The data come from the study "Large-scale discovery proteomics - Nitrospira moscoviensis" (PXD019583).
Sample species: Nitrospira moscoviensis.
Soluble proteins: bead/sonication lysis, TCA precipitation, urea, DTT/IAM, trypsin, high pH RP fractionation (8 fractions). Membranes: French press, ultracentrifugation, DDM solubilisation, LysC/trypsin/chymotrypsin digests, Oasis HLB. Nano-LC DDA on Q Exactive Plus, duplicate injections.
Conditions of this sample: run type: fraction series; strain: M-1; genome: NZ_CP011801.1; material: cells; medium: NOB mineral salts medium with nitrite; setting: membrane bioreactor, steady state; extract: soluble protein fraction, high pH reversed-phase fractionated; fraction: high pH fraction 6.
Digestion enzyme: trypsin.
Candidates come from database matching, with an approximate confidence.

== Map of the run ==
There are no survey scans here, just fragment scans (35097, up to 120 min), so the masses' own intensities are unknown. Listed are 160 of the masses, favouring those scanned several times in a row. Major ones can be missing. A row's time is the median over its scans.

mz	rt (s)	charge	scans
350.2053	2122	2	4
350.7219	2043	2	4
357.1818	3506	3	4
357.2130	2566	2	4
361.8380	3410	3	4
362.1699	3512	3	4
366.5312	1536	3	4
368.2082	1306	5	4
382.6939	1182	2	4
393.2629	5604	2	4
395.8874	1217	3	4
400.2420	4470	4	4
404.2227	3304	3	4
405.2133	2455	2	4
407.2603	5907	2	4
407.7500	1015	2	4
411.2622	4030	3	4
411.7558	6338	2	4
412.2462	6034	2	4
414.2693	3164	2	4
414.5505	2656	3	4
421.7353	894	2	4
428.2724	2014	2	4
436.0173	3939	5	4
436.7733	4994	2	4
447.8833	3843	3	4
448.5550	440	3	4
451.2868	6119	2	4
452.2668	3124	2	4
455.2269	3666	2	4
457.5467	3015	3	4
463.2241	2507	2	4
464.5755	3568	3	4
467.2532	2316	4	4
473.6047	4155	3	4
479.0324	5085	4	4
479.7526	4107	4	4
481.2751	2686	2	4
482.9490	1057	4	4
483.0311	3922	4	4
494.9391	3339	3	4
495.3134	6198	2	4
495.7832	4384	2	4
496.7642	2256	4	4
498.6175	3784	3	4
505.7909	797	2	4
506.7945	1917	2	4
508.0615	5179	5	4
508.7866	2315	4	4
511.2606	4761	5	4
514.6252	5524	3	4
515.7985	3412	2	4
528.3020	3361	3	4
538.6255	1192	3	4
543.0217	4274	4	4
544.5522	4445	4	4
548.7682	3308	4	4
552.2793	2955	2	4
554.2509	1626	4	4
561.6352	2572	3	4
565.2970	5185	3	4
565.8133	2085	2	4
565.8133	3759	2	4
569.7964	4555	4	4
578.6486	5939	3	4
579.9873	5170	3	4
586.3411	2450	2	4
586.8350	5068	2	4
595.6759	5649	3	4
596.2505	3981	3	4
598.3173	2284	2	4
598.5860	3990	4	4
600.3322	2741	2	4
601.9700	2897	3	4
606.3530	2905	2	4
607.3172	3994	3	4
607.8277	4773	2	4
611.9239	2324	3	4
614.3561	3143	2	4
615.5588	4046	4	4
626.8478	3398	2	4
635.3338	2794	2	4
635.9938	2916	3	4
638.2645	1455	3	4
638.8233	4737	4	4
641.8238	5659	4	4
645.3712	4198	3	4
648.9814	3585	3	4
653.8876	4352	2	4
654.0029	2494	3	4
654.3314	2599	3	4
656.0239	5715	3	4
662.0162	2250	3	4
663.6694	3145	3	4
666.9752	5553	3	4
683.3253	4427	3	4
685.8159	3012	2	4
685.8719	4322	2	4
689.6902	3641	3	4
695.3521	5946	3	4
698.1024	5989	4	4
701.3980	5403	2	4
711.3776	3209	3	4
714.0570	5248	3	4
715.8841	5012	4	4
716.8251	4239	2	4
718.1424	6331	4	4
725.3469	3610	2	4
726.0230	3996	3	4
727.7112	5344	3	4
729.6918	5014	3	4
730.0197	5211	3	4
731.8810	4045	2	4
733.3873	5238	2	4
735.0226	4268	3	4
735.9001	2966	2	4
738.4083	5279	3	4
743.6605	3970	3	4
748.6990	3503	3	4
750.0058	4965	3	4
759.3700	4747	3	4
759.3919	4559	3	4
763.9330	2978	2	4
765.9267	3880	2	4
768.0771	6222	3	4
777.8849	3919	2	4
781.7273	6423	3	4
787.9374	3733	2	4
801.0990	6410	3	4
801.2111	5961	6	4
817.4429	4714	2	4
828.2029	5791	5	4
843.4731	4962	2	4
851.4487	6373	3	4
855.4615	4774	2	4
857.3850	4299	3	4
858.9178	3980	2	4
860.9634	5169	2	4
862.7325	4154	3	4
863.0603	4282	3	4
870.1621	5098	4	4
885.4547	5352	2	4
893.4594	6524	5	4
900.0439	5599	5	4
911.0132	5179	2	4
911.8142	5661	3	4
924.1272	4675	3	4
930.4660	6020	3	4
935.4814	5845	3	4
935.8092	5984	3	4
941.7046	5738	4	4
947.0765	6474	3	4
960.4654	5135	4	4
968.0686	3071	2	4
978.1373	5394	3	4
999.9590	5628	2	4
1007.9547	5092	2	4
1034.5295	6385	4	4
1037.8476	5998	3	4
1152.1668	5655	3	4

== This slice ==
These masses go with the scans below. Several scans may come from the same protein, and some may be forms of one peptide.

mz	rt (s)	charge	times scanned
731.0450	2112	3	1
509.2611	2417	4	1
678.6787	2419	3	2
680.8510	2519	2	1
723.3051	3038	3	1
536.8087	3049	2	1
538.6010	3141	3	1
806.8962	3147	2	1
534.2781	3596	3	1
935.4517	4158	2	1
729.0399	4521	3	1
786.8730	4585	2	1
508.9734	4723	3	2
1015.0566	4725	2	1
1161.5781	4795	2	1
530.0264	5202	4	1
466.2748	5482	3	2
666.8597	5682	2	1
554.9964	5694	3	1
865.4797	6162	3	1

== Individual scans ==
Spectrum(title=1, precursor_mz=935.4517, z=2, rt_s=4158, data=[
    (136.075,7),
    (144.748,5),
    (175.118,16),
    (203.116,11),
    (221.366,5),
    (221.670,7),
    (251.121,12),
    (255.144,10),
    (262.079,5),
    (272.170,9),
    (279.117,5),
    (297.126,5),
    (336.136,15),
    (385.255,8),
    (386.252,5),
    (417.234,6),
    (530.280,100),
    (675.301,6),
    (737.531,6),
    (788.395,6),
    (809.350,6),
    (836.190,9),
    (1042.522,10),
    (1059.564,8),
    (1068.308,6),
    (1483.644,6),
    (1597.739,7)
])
Peptide call: FMGLSSADPERYELPR isolated at M+2
ID confidence: 0.90
From: Type 2 DNA topoisomerase 6 subunit A (top6A, A0A0K2GCU4)
Annotated peaks: {"y8++": 530.280, "y1": 175.118, "b3": 336.136, "a2": 251.121, "y8-NH3": 1042.522, "y2-NH3": 255.144, "y2": 272.170, "y3": 385.255, "y8": 1059.564, "Imm-Y": 136.075, "int PERYEL": 788.395, "b13": 1483.644, "b8": 809.350, "b2": 279.117}

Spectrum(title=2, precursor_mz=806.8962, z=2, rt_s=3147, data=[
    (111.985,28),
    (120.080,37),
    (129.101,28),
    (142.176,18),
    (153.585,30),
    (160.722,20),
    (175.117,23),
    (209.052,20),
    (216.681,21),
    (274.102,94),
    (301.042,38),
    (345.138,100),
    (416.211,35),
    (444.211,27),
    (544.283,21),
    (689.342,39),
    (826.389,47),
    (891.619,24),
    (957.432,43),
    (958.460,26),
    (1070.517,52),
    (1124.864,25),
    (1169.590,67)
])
Peptide call: SDAAVVLMHMQGTPR
ID confidence: 0.99
From: Dihydropteroate synthase (folP, A0A0K2GB58)
Annotated peaks: {"b4": 345.138, "b3": 274.102, "y10": 1169.590, "y9": 1070.517, "y7": 826.389, "y8": 957.432, "y6": 689.342, "a5": 416.211, "b5": 444.211, "y1": 175.117}

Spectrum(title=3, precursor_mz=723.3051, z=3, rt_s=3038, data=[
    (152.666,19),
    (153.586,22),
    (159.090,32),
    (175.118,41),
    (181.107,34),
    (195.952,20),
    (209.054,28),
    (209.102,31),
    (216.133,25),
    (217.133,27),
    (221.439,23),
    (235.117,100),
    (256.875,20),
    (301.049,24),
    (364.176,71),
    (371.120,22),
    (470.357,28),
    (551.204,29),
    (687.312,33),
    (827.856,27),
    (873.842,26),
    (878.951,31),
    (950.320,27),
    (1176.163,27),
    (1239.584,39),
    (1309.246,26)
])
Peptide call: no reliable match

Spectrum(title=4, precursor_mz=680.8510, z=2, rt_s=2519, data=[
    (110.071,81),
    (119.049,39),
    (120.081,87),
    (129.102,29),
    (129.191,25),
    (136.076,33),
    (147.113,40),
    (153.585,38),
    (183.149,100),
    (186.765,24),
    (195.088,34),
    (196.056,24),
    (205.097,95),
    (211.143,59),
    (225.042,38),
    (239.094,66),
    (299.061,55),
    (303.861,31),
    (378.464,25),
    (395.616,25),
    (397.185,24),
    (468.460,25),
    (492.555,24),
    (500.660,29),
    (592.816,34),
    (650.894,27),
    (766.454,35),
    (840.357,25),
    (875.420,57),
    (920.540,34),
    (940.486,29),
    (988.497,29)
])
Peptide call: FGAPLTFQTGGHK
ID confidence: 0.90
From: Putative Acyltransferase (NITMOv2_0358, A0A0K2G7E9)
Annotated peaks: {"b2": 205.097, "Imm-F": 120.081, "Imm-H": 110.071, "y8": 875.420, "y1": 147.113, "y1-H2O": 129.102}

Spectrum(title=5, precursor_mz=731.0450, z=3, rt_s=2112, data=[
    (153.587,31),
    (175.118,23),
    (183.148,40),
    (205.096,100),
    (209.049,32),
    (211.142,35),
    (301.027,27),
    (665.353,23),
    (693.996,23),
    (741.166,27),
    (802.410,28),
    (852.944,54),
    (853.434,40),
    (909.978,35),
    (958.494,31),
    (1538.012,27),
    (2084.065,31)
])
Peptide call: FGAPLTFQTGGHKETVESKR isolated at M+1
ID confidence: 0.60
Alternative assignments: something unlisted - 0.40
From: Putative Acyltransferase (NITMOv2_0358, A0A0K2G7E9), if the peptide is right
Annotated peaks: {"b2": 205.096, "y15++": 852.944, "y14++": 802.410, "y1": 175.118}

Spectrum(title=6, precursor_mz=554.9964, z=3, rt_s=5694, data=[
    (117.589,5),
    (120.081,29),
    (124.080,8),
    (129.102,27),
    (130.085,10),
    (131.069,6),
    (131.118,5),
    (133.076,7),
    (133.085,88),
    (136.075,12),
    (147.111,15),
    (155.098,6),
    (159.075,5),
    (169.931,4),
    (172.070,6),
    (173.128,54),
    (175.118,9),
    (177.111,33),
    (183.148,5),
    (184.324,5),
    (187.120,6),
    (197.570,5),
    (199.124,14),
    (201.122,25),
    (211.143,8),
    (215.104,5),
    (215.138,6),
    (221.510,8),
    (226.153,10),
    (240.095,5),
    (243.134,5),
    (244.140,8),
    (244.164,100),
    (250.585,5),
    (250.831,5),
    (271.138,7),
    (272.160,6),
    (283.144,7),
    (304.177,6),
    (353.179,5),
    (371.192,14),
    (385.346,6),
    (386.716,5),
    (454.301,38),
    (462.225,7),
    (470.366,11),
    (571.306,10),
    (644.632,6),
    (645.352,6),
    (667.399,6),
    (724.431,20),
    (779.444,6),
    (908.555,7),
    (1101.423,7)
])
Peptide call: TVIEQIAALGNVPLPK
ID confidence: 0.90
From: Putative Acyltransferase (NITMOv2_0358, A0A0K2G7E9)
Annotated peaks: {"y2": 244.164, "a2": 173.128, "y4": 454.301, "y1-H2O": 129.102, "b2": 201.122, "y7": 724.431, "y1": 147.111, "int IEQ": 371.192, "b5": 571.306, "y2-H2O": 226.153, "y1-NH3": 130.085, "int GNV": 271.138, "y9": 908.555, "int IEQ-H2O": 353.179}

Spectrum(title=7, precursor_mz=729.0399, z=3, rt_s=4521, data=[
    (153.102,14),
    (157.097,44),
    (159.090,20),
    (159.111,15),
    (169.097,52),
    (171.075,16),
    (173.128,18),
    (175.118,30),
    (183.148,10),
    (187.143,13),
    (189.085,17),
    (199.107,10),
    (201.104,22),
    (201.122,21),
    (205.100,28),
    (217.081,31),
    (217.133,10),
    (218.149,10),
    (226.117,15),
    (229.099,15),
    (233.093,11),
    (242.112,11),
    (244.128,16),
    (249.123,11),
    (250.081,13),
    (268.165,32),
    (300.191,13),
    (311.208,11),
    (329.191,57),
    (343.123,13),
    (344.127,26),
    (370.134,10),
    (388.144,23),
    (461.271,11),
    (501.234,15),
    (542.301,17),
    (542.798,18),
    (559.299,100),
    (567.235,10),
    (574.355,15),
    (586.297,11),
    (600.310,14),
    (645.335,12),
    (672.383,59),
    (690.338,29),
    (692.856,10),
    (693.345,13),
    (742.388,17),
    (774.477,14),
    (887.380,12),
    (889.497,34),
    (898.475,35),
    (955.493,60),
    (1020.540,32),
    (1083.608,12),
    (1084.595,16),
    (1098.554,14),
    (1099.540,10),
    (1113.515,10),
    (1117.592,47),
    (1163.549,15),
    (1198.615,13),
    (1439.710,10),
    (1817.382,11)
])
Peptide call: TDGNITVVWDKGPEPFVPGR isolated at M+1
ID confidence: 0.99
From: tRNA-2-methylthio-N(6)-dimethylallyladenosine synthase (miaB, A0A0K2GCN9)
Annotated peaks: {"y9": 955.493, "y6": 672.383, "y3": 329.191, "y8": 898.475, "b2": 217.081, "y1": 175.118, "b4": 388.144, "Imm-W": 159.090, "y10++ iso1": 542.798, "y13++": 742.388, "a2": 189.085, "y10++": 542.301, "b5": 501.234, "y11": 1198.615, "int TVV": 300.191, "y10": 1083.608, "y12++": 692.856, "b4-H2O": 370.134}

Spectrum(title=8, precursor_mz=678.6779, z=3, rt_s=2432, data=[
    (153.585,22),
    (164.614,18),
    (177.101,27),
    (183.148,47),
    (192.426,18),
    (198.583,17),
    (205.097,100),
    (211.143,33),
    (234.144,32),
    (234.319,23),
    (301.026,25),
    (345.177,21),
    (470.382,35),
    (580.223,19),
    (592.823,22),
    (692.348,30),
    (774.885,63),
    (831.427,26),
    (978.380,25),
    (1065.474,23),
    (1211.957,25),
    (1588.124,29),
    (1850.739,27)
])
Peptide call: FGAPLTFQTGGHKETVESK
ID confidence: 0.90
From: Putative Acyltransferase (NITMOv2_0358, A0A0K2G7E9)
Annotated peaks: {"b2": 205.097, "y14++": 774.885, "int PL-CO": 183.148, "int PL": 211.143, "y2": 234.144, "y6": 692.348, "a2": 177.101, "y15++": 831.427, "y3-H2O": 345.177}

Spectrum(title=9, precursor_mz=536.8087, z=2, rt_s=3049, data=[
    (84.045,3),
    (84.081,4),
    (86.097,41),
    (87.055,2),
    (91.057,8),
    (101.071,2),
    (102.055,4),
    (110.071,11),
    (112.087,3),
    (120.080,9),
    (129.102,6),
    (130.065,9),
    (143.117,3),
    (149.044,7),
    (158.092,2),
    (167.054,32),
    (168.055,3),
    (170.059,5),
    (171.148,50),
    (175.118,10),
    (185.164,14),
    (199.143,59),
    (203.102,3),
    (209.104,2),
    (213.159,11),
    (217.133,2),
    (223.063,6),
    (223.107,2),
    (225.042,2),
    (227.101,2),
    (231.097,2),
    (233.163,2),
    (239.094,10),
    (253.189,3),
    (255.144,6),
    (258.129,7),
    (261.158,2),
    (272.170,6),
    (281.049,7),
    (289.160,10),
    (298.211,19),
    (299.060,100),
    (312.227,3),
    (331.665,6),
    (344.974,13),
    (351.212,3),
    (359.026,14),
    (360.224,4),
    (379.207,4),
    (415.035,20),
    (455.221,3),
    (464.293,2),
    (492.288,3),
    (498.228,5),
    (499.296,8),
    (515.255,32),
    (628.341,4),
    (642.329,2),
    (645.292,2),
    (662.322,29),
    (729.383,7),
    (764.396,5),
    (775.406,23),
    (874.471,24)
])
Peptide call: VVVIFPEGGR
ID confidence: 0.99
From: Putative Acyltransferase (NITMOv2_0358, A0A0K2G7E9)
Annotated peaks: {"b2": 199.143, "a2": 171.148, "Imm-L/I": 86.097, "y5": 515.255, "y6": 662.322, "y8": 874.471, "y7": 775.406, "b3": 298.211, "int VI-CO": 185.164, "int VI": 213.159, "y3": 289.160, "y1": 175.118, "Imm-F": 120.080, "y5++": 258.129, "y6++": 331.665, "y5-NH3": 498.228, "Imm-E": 102.055, "int VIF": 360.224, "Imm-E-H2O": 84.045, "Imm-R-NH3": 112.087, "int VVI": 312.227, "y6-NH3": 645.292, "int PE": 227.101, "int IF": 261.158, "y1-NH3": 158.092, "int IF-CO": 233.163}

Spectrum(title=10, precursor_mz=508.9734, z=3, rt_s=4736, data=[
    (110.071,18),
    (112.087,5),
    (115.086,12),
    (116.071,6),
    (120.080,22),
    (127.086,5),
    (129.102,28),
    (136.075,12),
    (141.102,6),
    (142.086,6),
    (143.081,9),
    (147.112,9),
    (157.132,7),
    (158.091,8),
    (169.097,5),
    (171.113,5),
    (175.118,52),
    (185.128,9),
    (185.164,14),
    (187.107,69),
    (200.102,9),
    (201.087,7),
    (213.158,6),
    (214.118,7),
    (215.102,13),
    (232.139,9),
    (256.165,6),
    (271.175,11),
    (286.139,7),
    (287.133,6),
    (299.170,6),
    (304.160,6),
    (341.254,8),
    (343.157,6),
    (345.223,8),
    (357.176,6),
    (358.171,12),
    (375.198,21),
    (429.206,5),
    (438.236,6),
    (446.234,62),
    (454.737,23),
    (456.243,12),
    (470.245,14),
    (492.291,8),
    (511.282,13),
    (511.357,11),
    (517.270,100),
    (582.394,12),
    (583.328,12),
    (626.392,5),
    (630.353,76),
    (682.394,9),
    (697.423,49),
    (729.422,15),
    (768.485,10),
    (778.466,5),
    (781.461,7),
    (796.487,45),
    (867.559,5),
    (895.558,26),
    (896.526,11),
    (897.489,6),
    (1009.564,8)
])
Peptide call: KLVGLADVVIAAAER
ID confidence: 0.99
From: Type 2 DNA topoisomerase 6 subunit A (top6A, A0A0K2GCU4)
Annotated peaks: {"y5": 517.270, "y6": 630.353, "int DV-CO": 187.107, "y4": 446.234, "y1": 175.118, "b7": 697.423, "b8": 796.487, "b9": 895.558, "y3": 375.198, "y7": 729.422, "int LV-CO": 185.164, "int DV": 215.102, "b6": 582.394, "y3-NH3": 358.171, "int AA-CO": 115.086, "b5": 511.357, "int AA": 143.081, "int LA": 185.128, "b3": 341.254, "y1-NH3": 158.091, "int LA-CO": 157.132, "int ADV": 286.139, "int AAA": 214.118, "int AE": 201.087, "y2": 304.160, "int LV": 213.158, "int GLAD": 357.176, "int AAAE": 343.157, "int IAA": 256.165, "y2-NH3": 287.133, "a9": 867.559, "int GL": 171.113, "Imm-R-NH3": 112.087, "y4-NH3": 429.206}

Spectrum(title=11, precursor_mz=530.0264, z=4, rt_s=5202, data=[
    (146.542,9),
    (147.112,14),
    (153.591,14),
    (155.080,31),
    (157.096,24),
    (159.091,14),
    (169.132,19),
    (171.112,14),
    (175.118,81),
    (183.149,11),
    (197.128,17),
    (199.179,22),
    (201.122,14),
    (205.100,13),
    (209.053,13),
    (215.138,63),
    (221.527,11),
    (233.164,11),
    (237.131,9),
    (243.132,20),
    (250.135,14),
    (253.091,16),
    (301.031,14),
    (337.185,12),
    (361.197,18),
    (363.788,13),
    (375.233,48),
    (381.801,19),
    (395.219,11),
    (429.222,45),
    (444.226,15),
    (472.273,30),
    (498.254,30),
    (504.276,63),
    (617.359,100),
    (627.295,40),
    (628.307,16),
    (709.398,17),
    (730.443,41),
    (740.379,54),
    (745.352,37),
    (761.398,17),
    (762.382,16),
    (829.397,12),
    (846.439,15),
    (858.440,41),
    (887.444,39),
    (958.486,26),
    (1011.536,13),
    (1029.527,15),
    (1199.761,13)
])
Peptide call: IEGPVVHDLQAAFLEHWR
ID confidence: 0.99
From: Phospholipase D Active site motif family protein (cls, A0A0K2GBV4)
Annotated peaks: {"y1": 175.118, "a2": 215.138, "y5": 740.379, "y4": 627.295, "y6": 887.444, "y3": 498.254, "y7": 958.486, "b2": 243.132, "y2": 361.197, "y8": 1029.527, "y6++": 444.226, "Imm-W": 159.091}

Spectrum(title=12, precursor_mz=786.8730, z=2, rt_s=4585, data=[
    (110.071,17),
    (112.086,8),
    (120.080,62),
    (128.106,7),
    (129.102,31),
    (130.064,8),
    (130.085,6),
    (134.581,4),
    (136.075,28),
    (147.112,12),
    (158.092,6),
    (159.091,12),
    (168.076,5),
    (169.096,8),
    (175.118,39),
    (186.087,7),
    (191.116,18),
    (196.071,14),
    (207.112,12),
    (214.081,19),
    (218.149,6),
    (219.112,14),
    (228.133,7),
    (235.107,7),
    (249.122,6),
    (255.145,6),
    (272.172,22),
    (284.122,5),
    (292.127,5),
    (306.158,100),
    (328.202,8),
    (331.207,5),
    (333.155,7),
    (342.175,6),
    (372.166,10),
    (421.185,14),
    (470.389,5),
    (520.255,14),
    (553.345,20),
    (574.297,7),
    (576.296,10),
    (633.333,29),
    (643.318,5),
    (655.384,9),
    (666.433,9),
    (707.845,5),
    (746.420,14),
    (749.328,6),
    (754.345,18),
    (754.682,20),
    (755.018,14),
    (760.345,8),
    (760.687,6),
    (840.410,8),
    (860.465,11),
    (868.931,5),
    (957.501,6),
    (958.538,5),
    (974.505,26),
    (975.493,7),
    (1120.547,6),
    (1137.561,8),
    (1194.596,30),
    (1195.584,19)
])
Peptide call: GSSFGYNNLIVDMR
ID confidence: 0.99
From: 2-dehydro-3-deoxyphosphooctonate aldolase (kdsA, A0A0K2GGE4)
Annotated peaks: {"y2": 306.158, "Imm-F": 120.080, "y1": 175.118, "y10": 1194.596, "y5": 633.333, "Imm-Y": 136.075, "y8": 974.505, "b3-H2O": 214.081, "y6": 746.420, "y4": 520.255, "y3": 421.185, "int SF-CO": 207.112, "y7": 860.465, "y9": 1137.561, "Imm-R-NH3": 112.086, "int SF": 235.107, "int NL": 228.133, "int NNL": 342.175, "y9-NH3": 1120.547, "y1-NH3": 158.092, "int SFG": 292.127}

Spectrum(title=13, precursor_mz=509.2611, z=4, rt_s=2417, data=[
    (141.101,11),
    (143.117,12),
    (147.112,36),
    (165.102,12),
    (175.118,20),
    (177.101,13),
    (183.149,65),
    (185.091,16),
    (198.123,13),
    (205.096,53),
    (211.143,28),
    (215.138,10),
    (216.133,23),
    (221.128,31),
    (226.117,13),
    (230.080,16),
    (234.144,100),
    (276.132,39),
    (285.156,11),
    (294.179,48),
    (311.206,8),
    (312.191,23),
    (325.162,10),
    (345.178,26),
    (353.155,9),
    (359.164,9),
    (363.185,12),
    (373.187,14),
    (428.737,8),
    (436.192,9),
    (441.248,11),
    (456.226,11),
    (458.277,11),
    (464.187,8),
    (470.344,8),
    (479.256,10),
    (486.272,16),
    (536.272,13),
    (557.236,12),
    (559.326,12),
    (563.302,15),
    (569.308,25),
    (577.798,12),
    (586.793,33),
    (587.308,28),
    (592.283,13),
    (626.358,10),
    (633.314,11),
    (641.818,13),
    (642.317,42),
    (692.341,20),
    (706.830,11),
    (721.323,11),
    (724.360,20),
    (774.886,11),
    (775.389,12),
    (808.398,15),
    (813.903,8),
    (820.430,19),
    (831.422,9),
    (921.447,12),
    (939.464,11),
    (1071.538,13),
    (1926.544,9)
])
The same neutral mass as scan 8, at another charge and at about the same time. Recurring here: scan 8's b2, y2, y6, y14++ and y15++.
Peptide call: FGAPLTFQTGGHKETVESK
ID confidence: 0.99
From: Putative Acyltransferase (NITMOv2_0358, A0A0K2G7E9)
Annotated peaks: {"y2": 234.144, "int PL-CO": 183.149, "b2": 205.096, "int PLT-H2O": 294.179, "y12-NH3++": 642.317, "b3": 276.132, "y1": 147.112, "y11++": 586.793, "int PL": 211.143, "b6": 587.308, "y3-H2O": 345.178, "b6-H2O": 569.308, "int PLT": 312.191, "y2-H2O": 216.133, "y6": 692.341, "y13++": 724.360, "y7": 820.430, "b5": 486.272, "y5": 563.302, "b4": 373.187, "y12-H2O++": 641.818, "a2": 177.101, "y10++": 536.272, "y10": 1071.538, "int GAP": 226.117, "y14++ iso1": 775.389, "y11-H2O++": 577.798, "y3": 363.185, "a5": 458.277, "y14++": 774.886, "int LT": 215.138, "y8++": 479.256, "int TGGH": 353.155, "y15++": 831.422}

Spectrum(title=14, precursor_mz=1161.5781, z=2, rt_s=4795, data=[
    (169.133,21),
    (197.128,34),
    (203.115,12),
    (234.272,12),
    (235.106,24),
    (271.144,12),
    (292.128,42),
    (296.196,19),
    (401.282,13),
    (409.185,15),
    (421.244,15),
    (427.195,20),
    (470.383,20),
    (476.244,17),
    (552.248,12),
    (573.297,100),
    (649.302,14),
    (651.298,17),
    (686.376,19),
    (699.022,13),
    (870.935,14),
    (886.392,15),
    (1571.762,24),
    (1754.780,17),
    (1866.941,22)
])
Peptide call: SFGYPVVFDATHSVQLPGGGGTK isolated at M+1
ID confidence: 0.90
From: 2-dehydro-3-deoxyphosphooctonate aldolase (kdsA, A0A0K2GGE4)
Annotated peaks: {"y7": 573.297, "b3": 292.128, "int PV": 197.128, "y16": 1571.762, "b2": 235.106, "y19": 1866.941, "int PV-CO": 169.133, "int PGGGGT": 427.195, "y8": 686.376, "int PVV": 296.196, "y6": 476.244, "b6": 651.298, "b5": 552.248}

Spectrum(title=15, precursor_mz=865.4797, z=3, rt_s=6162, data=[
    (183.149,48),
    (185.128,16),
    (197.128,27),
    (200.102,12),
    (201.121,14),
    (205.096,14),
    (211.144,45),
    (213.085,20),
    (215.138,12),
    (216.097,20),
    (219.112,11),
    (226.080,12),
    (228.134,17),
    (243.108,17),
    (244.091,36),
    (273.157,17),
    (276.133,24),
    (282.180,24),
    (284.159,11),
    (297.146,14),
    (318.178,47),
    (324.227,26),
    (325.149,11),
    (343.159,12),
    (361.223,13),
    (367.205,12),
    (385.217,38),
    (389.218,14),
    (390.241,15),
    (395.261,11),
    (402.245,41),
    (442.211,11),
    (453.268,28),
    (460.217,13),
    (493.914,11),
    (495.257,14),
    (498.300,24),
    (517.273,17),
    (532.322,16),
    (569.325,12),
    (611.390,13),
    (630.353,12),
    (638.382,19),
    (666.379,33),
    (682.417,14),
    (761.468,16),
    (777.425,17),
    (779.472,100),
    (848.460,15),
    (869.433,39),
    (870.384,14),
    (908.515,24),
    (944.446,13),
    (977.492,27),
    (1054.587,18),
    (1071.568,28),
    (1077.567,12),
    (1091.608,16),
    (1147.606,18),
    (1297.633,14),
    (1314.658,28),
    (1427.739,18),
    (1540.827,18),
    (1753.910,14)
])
Peptide call: IGFAPLLEGGVLLNEYEPALLHTK
ID confidence: 0.99
From: Phospholipase D Active site motif family protein (cls, A0A0K2GBV4)
Annotated peaks: {"y7": 779.472, "b3": 318.178, "y3": 385.217, "int EGG": 244.091, "int PLLE": 453.268, "y9": 1071.568, "y11": 1314.658, "int PLL": 324.227, "y8": 908.515, "y4": 498.300, "int APL": 282.180, "int GFA": 276.133, "b11": 1054.587, "y12": 1427.739, "y13": 1540.827, "int PALLH": 532.322, "y7-H2O": 761.468, "y7++": 390.241, "y6": 682.417, "b4": 389.218, "y11-NH3": 1297.633, "a4": 361.223, "y5": 611.390, "int EGG-H2O": 226.080, "y3-H2O": 367.205, "int EGGV": 343.159, "int APLL": 395.261}

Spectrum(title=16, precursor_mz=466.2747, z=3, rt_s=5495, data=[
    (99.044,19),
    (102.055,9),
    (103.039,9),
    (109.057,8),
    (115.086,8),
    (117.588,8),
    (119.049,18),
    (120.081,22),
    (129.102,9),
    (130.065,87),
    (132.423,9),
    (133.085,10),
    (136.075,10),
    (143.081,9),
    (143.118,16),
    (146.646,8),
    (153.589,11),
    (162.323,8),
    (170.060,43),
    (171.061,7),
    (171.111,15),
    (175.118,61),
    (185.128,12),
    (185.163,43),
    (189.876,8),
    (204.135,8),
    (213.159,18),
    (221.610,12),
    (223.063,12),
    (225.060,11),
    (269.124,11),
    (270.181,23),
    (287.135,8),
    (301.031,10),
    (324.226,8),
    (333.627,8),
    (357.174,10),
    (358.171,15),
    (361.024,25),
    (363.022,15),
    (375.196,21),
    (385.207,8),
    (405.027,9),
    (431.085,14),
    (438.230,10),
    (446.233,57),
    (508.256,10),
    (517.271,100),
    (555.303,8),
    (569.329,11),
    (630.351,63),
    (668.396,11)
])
Against scan 10, this peptide measures about 128.10 Da lighter. The peaks in common include scan 10's y1, y3, y4, y5 and y6. Moved by the same mass: that scan's b3 to 213.159 (b2 here), b7 to 569.329 (b6 here), b8 to 668.396 (b7 here).
Peptide call: LVGLADVVIAAAER
ID confidence: 0.99
From: Type 2 DNA topoisomerase 6 subunit A (top6A, A0A0K2GCU4)
Annotated peaks: {"y5": 517.271, "y6": 630.351, "y1": 175.118, "y4": 446.233, "a2": 185.163, "b3": 270.181, "y3": 375.196, "b2": 213.159, "int GL-CO": 143.118, "y3-NH3": 358.171, "int GL": 171.111, "int LA": 185.128, "b7": 668.396, "b6": 569.329, "int GLAD": 357.174, "Imm-E": 102.055, "int AA": 143.081, "y2-NH3": 287.135, "int AA-CO": 115.086, "int ADVV": 385.207}

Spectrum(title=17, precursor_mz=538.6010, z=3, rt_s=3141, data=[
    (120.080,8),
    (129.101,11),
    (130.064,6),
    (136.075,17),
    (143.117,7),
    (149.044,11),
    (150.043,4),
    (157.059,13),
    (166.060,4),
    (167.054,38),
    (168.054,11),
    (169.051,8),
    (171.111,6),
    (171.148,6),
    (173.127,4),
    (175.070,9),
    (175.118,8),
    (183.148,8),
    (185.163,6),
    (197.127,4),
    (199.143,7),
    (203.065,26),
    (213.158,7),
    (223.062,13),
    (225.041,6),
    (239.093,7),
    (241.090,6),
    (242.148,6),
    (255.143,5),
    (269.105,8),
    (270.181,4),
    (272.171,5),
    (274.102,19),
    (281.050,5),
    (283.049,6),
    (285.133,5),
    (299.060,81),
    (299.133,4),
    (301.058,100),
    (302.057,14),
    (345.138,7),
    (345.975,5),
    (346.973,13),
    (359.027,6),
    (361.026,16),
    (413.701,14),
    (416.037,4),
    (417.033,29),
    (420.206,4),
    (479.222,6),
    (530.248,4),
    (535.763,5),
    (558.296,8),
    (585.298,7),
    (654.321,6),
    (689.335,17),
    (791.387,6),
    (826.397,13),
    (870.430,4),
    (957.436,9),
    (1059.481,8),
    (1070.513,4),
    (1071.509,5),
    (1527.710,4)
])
Peptide call: SDAAVVLMHMQGTPR isolated at M+1
ID confidence: 0.99
From: Dihydropteroate synthase (folP, A0A0K2GB58)
Annotated peaks: {"b2": 203.065, "b3": 274.102, "y6": 689.335, "y7++": 413.701, "y7": 826.397, "y8": 957.436, "a2": 175.070, "y5": 558.296, "y1": 175.118, "y10++": 585.298, "b4": 345.138, "y8++": 479.222, "int AAV": 242.148, "y9 iso1": 1071.509, "y2": 272.171, "y2-NH3": 255.143, "y9++": 535.763, "y9": 1070.513, "int AVV": 270.181}

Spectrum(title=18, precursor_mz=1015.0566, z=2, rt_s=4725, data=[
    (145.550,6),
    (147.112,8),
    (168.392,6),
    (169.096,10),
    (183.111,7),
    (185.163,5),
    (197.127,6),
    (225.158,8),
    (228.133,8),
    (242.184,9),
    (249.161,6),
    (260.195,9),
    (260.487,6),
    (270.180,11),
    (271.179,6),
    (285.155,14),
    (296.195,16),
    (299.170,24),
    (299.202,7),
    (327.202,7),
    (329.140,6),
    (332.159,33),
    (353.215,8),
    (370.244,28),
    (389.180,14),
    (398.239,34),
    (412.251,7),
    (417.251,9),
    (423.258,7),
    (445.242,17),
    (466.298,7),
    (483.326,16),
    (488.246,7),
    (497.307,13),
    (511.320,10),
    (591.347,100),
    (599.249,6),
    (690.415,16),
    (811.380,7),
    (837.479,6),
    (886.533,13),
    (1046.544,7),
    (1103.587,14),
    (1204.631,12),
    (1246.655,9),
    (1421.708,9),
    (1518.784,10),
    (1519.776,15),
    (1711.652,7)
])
Peptide call: AGIGVIVSQTGC[+57.0215]PVVPAYIK
ID confidence: 0.99
From: Putative Acyltransferase (NITMOv2_0358, A0A0K2G7E9)
Annotated peaks: {"y5": 591.347, "b5": 398.239, "int PAY": 332.159, "a5": 370.244, "b4": 299.170, "int PAYI": 445.242, "a6": 483.326, "int PVV": 296.195, "y6": 690.415, "y14 iso1": 1519.776, "y10": 1103.587, "y8": 886.533, "y11": 1204.631, "int IGV": 270.180, "int PA": 169.096, "y14": 1518.784, "b6": 511.320, "y2-H2O": 242.184, "y2": 260.195, "y1": 147.112, "int GIG": 228.133, "y3": 423.258, "int GIGV": 327.202, "int PV": 197.127}

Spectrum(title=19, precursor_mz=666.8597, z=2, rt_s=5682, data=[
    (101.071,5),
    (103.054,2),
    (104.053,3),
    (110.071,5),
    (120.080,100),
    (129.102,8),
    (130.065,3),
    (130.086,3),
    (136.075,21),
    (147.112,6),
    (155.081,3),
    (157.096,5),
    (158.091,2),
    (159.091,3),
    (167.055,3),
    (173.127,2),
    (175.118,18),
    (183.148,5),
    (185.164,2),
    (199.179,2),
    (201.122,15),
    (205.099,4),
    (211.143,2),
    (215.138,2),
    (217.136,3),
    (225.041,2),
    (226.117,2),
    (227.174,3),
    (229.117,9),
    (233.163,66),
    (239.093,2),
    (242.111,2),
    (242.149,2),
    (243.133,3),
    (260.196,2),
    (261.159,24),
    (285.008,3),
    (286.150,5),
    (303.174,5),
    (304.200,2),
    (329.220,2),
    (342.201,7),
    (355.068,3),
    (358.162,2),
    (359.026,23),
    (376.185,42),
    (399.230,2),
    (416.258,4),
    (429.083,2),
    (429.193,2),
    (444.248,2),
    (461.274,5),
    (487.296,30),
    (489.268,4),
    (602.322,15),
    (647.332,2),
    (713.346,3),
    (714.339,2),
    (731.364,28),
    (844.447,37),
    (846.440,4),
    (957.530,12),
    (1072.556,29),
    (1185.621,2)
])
Peptide call: FLDILEDALQR
ID confidence: 0.99
From: Plasmid stabilization system protein (NITMOv2_1885, A0A0K2GBH6)
Annotated peaks: {"Imm-F": 120.080, "a2": 233.163, "b3": 376.185, "y7": 844.447, "y4": 487.296, "y9": 1072.556, "y6": 731.364, "b2": 261.159, "y1": 175.118, "int LD-CO": 201.122, "y5": 602.322, "y8": 957.530, "int LD": 229.117, "int LDI": 342.201, "y2-NH3": 286.150, "a4": 461.274, "y2": 303.174, "Imm-Q": 101.071, "y3": 416.258, "b4": 489.268, "int LE": 243.133, "int IL": 227.174, "int LE-CO": 215.138, "int LED": 358.162, "y3-NH3": 399.230, "int IL-CO": 199.179, "int LQ": 242.149, "y6-NH3": 714.339, "y1-NH3": 158.091, "int LEDA": 429.193}

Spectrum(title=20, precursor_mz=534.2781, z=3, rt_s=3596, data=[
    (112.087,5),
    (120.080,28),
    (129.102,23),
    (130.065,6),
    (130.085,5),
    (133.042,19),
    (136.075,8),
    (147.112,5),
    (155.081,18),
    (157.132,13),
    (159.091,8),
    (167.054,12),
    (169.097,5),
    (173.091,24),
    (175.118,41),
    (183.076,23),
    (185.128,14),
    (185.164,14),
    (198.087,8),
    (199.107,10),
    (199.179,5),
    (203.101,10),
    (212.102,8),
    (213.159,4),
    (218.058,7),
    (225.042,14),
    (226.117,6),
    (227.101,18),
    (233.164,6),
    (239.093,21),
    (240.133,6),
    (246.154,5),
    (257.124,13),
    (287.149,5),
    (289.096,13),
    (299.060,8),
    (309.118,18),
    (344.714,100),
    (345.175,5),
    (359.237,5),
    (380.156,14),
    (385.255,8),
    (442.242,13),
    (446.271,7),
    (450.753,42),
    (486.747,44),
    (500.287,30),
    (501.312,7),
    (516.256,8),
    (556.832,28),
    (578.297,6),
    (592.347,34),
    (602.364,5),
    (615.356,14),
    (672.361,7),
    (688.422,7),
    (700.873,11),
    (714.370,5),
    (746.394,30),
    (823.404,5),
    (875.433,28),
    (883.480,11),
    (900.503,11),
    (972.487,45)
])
Peptide call: EAGC[+57.0215]AIVPDFRPLR
ID confidence: 0.99
From: Phospholipase D Active site motif family protein (cls, A0A0K2GBV4)
Annotated peaks: {"y5++": 344.714, "y7++": 450.753, "y1": 175.118, "y10++": 592.347, "y8++": 500.287, "Imm-F": 120.080, "y9++": 556.832, "a2": 173.091, "b2-H2O": 183.076, "Imm-C(cam)": 133.042, "int AI": 185.128, "int IV-CO": 185.164, "int AGC[+57.0215]": 289.096, "int AI-CO": 157.132, "y7-NH3++": 442.242, "y7": 900.503, "y7-NH3": 883.480, "y12++": 700.873, "int PDFR": 516.256, "y3": 385.255, "int GC[+57.0215]": 218.058, "y5": 688.422, "y11++": 672.361, "Imm-R-NH3": 112.087, "int IV": 213.159}

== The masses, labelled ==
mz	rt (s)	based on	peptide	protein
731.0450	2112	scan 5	FGAPLTFQTGGHKETVESKR isolated at M+1 (uncertain)	Putative Acyltransferase (A0A0K2G7E9), if the peptide is right
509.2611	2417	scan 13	FGAPLTFQTGGHKETVESK	Putative Acyltransferase (A0A0K2G7E9)
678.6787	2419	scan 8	FGAPLTFQTGGHKETVESK	Putative Acyltransferase (A0A0K2G7E9)
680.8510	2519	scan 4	FGAPLTFQTGGHK	Putative Acyltransferase (A0A0K2G7E9)
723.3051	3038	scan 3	unassigned	-
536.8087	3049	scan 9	VVVIFPEGGR	Putative Acyltransferase (A0A0K2G7E9)
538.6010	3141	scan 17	SDAAVVLMHMQGTPR isolated at M+1	folP
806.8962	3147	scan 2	SDAAVVLMHMQGTPR	folP
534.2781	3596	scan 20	EAGC[+57.0215]AIVPDFRPLR	cls
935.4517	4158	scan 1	FMGLSSADPERYELPR isolated at M+2	top6A
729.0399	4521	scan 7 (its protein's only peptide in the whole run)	TDGNITVVWDKGPEPFVPGR isolated at M+1	miaB (rests on one peptide)
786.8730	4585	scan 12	GSSFGYNNLIVDMR	kdsA
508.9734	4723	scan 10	KLVGLADVVIAAAER	top6A
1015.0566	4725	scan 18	AGIGVIVSQTGC[+57.0215]PVVPAYIK	Putative Acyltransferase (A0A0K2G7E9)
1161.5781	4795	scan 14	SFGYPVVFDATHSVQLPGGGGTK isolated at M+1	kdsA
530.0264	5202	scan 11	IEGPVVHDLQAAFLEHWR	cls
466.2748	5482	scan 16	LVGLADVVIAAAER	top6A
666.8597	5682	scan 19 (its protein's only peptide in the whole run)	FLDILEDALQR	Plasmid stabilization system protein (A0A0K2GBH6) (rests on one peptide)
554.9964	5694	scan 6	TVIEQIAALGNVPLPK	Putative Acyltransferase (A0A0K2G7E9)
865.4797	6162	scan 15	IGFAPLLEGGVLLNEYEPALLHTK	cls

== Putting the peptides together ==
- Scans 1, 10 and 16: 3 peptides of Type 2 DNA topoisomerase 6 subunit A (top6A, A0A0K2GCU4). These scans cover residues 14-28 and 281-296 of its 367 residues.
- Scans 4, 6, 8, 9, 13 and 18: 5 peptides of Putative Acyltransferase (NITMOv2_0358, A0A0K2G7E9). These scans cover residues 106-115, 126-145, 167-185 and 194-209 of its 230 residues. Scan 5 may belong here too.
- Scans 11, 15 and 20: 3 peptides of Phospholipase D Active site motif family protein (cls, A0A0K2GBV4). These scans cover residues 146-159, 210-227 and 333-356 of its 436 residues.
- Scans 12 and 14: 2 peptides of 2-dehydro-3-deoxyphosphooctonate aldolase (kdsA, A0A0K2GGE4). These scans cover residues 168-181 and 188-210 of its 275 residues.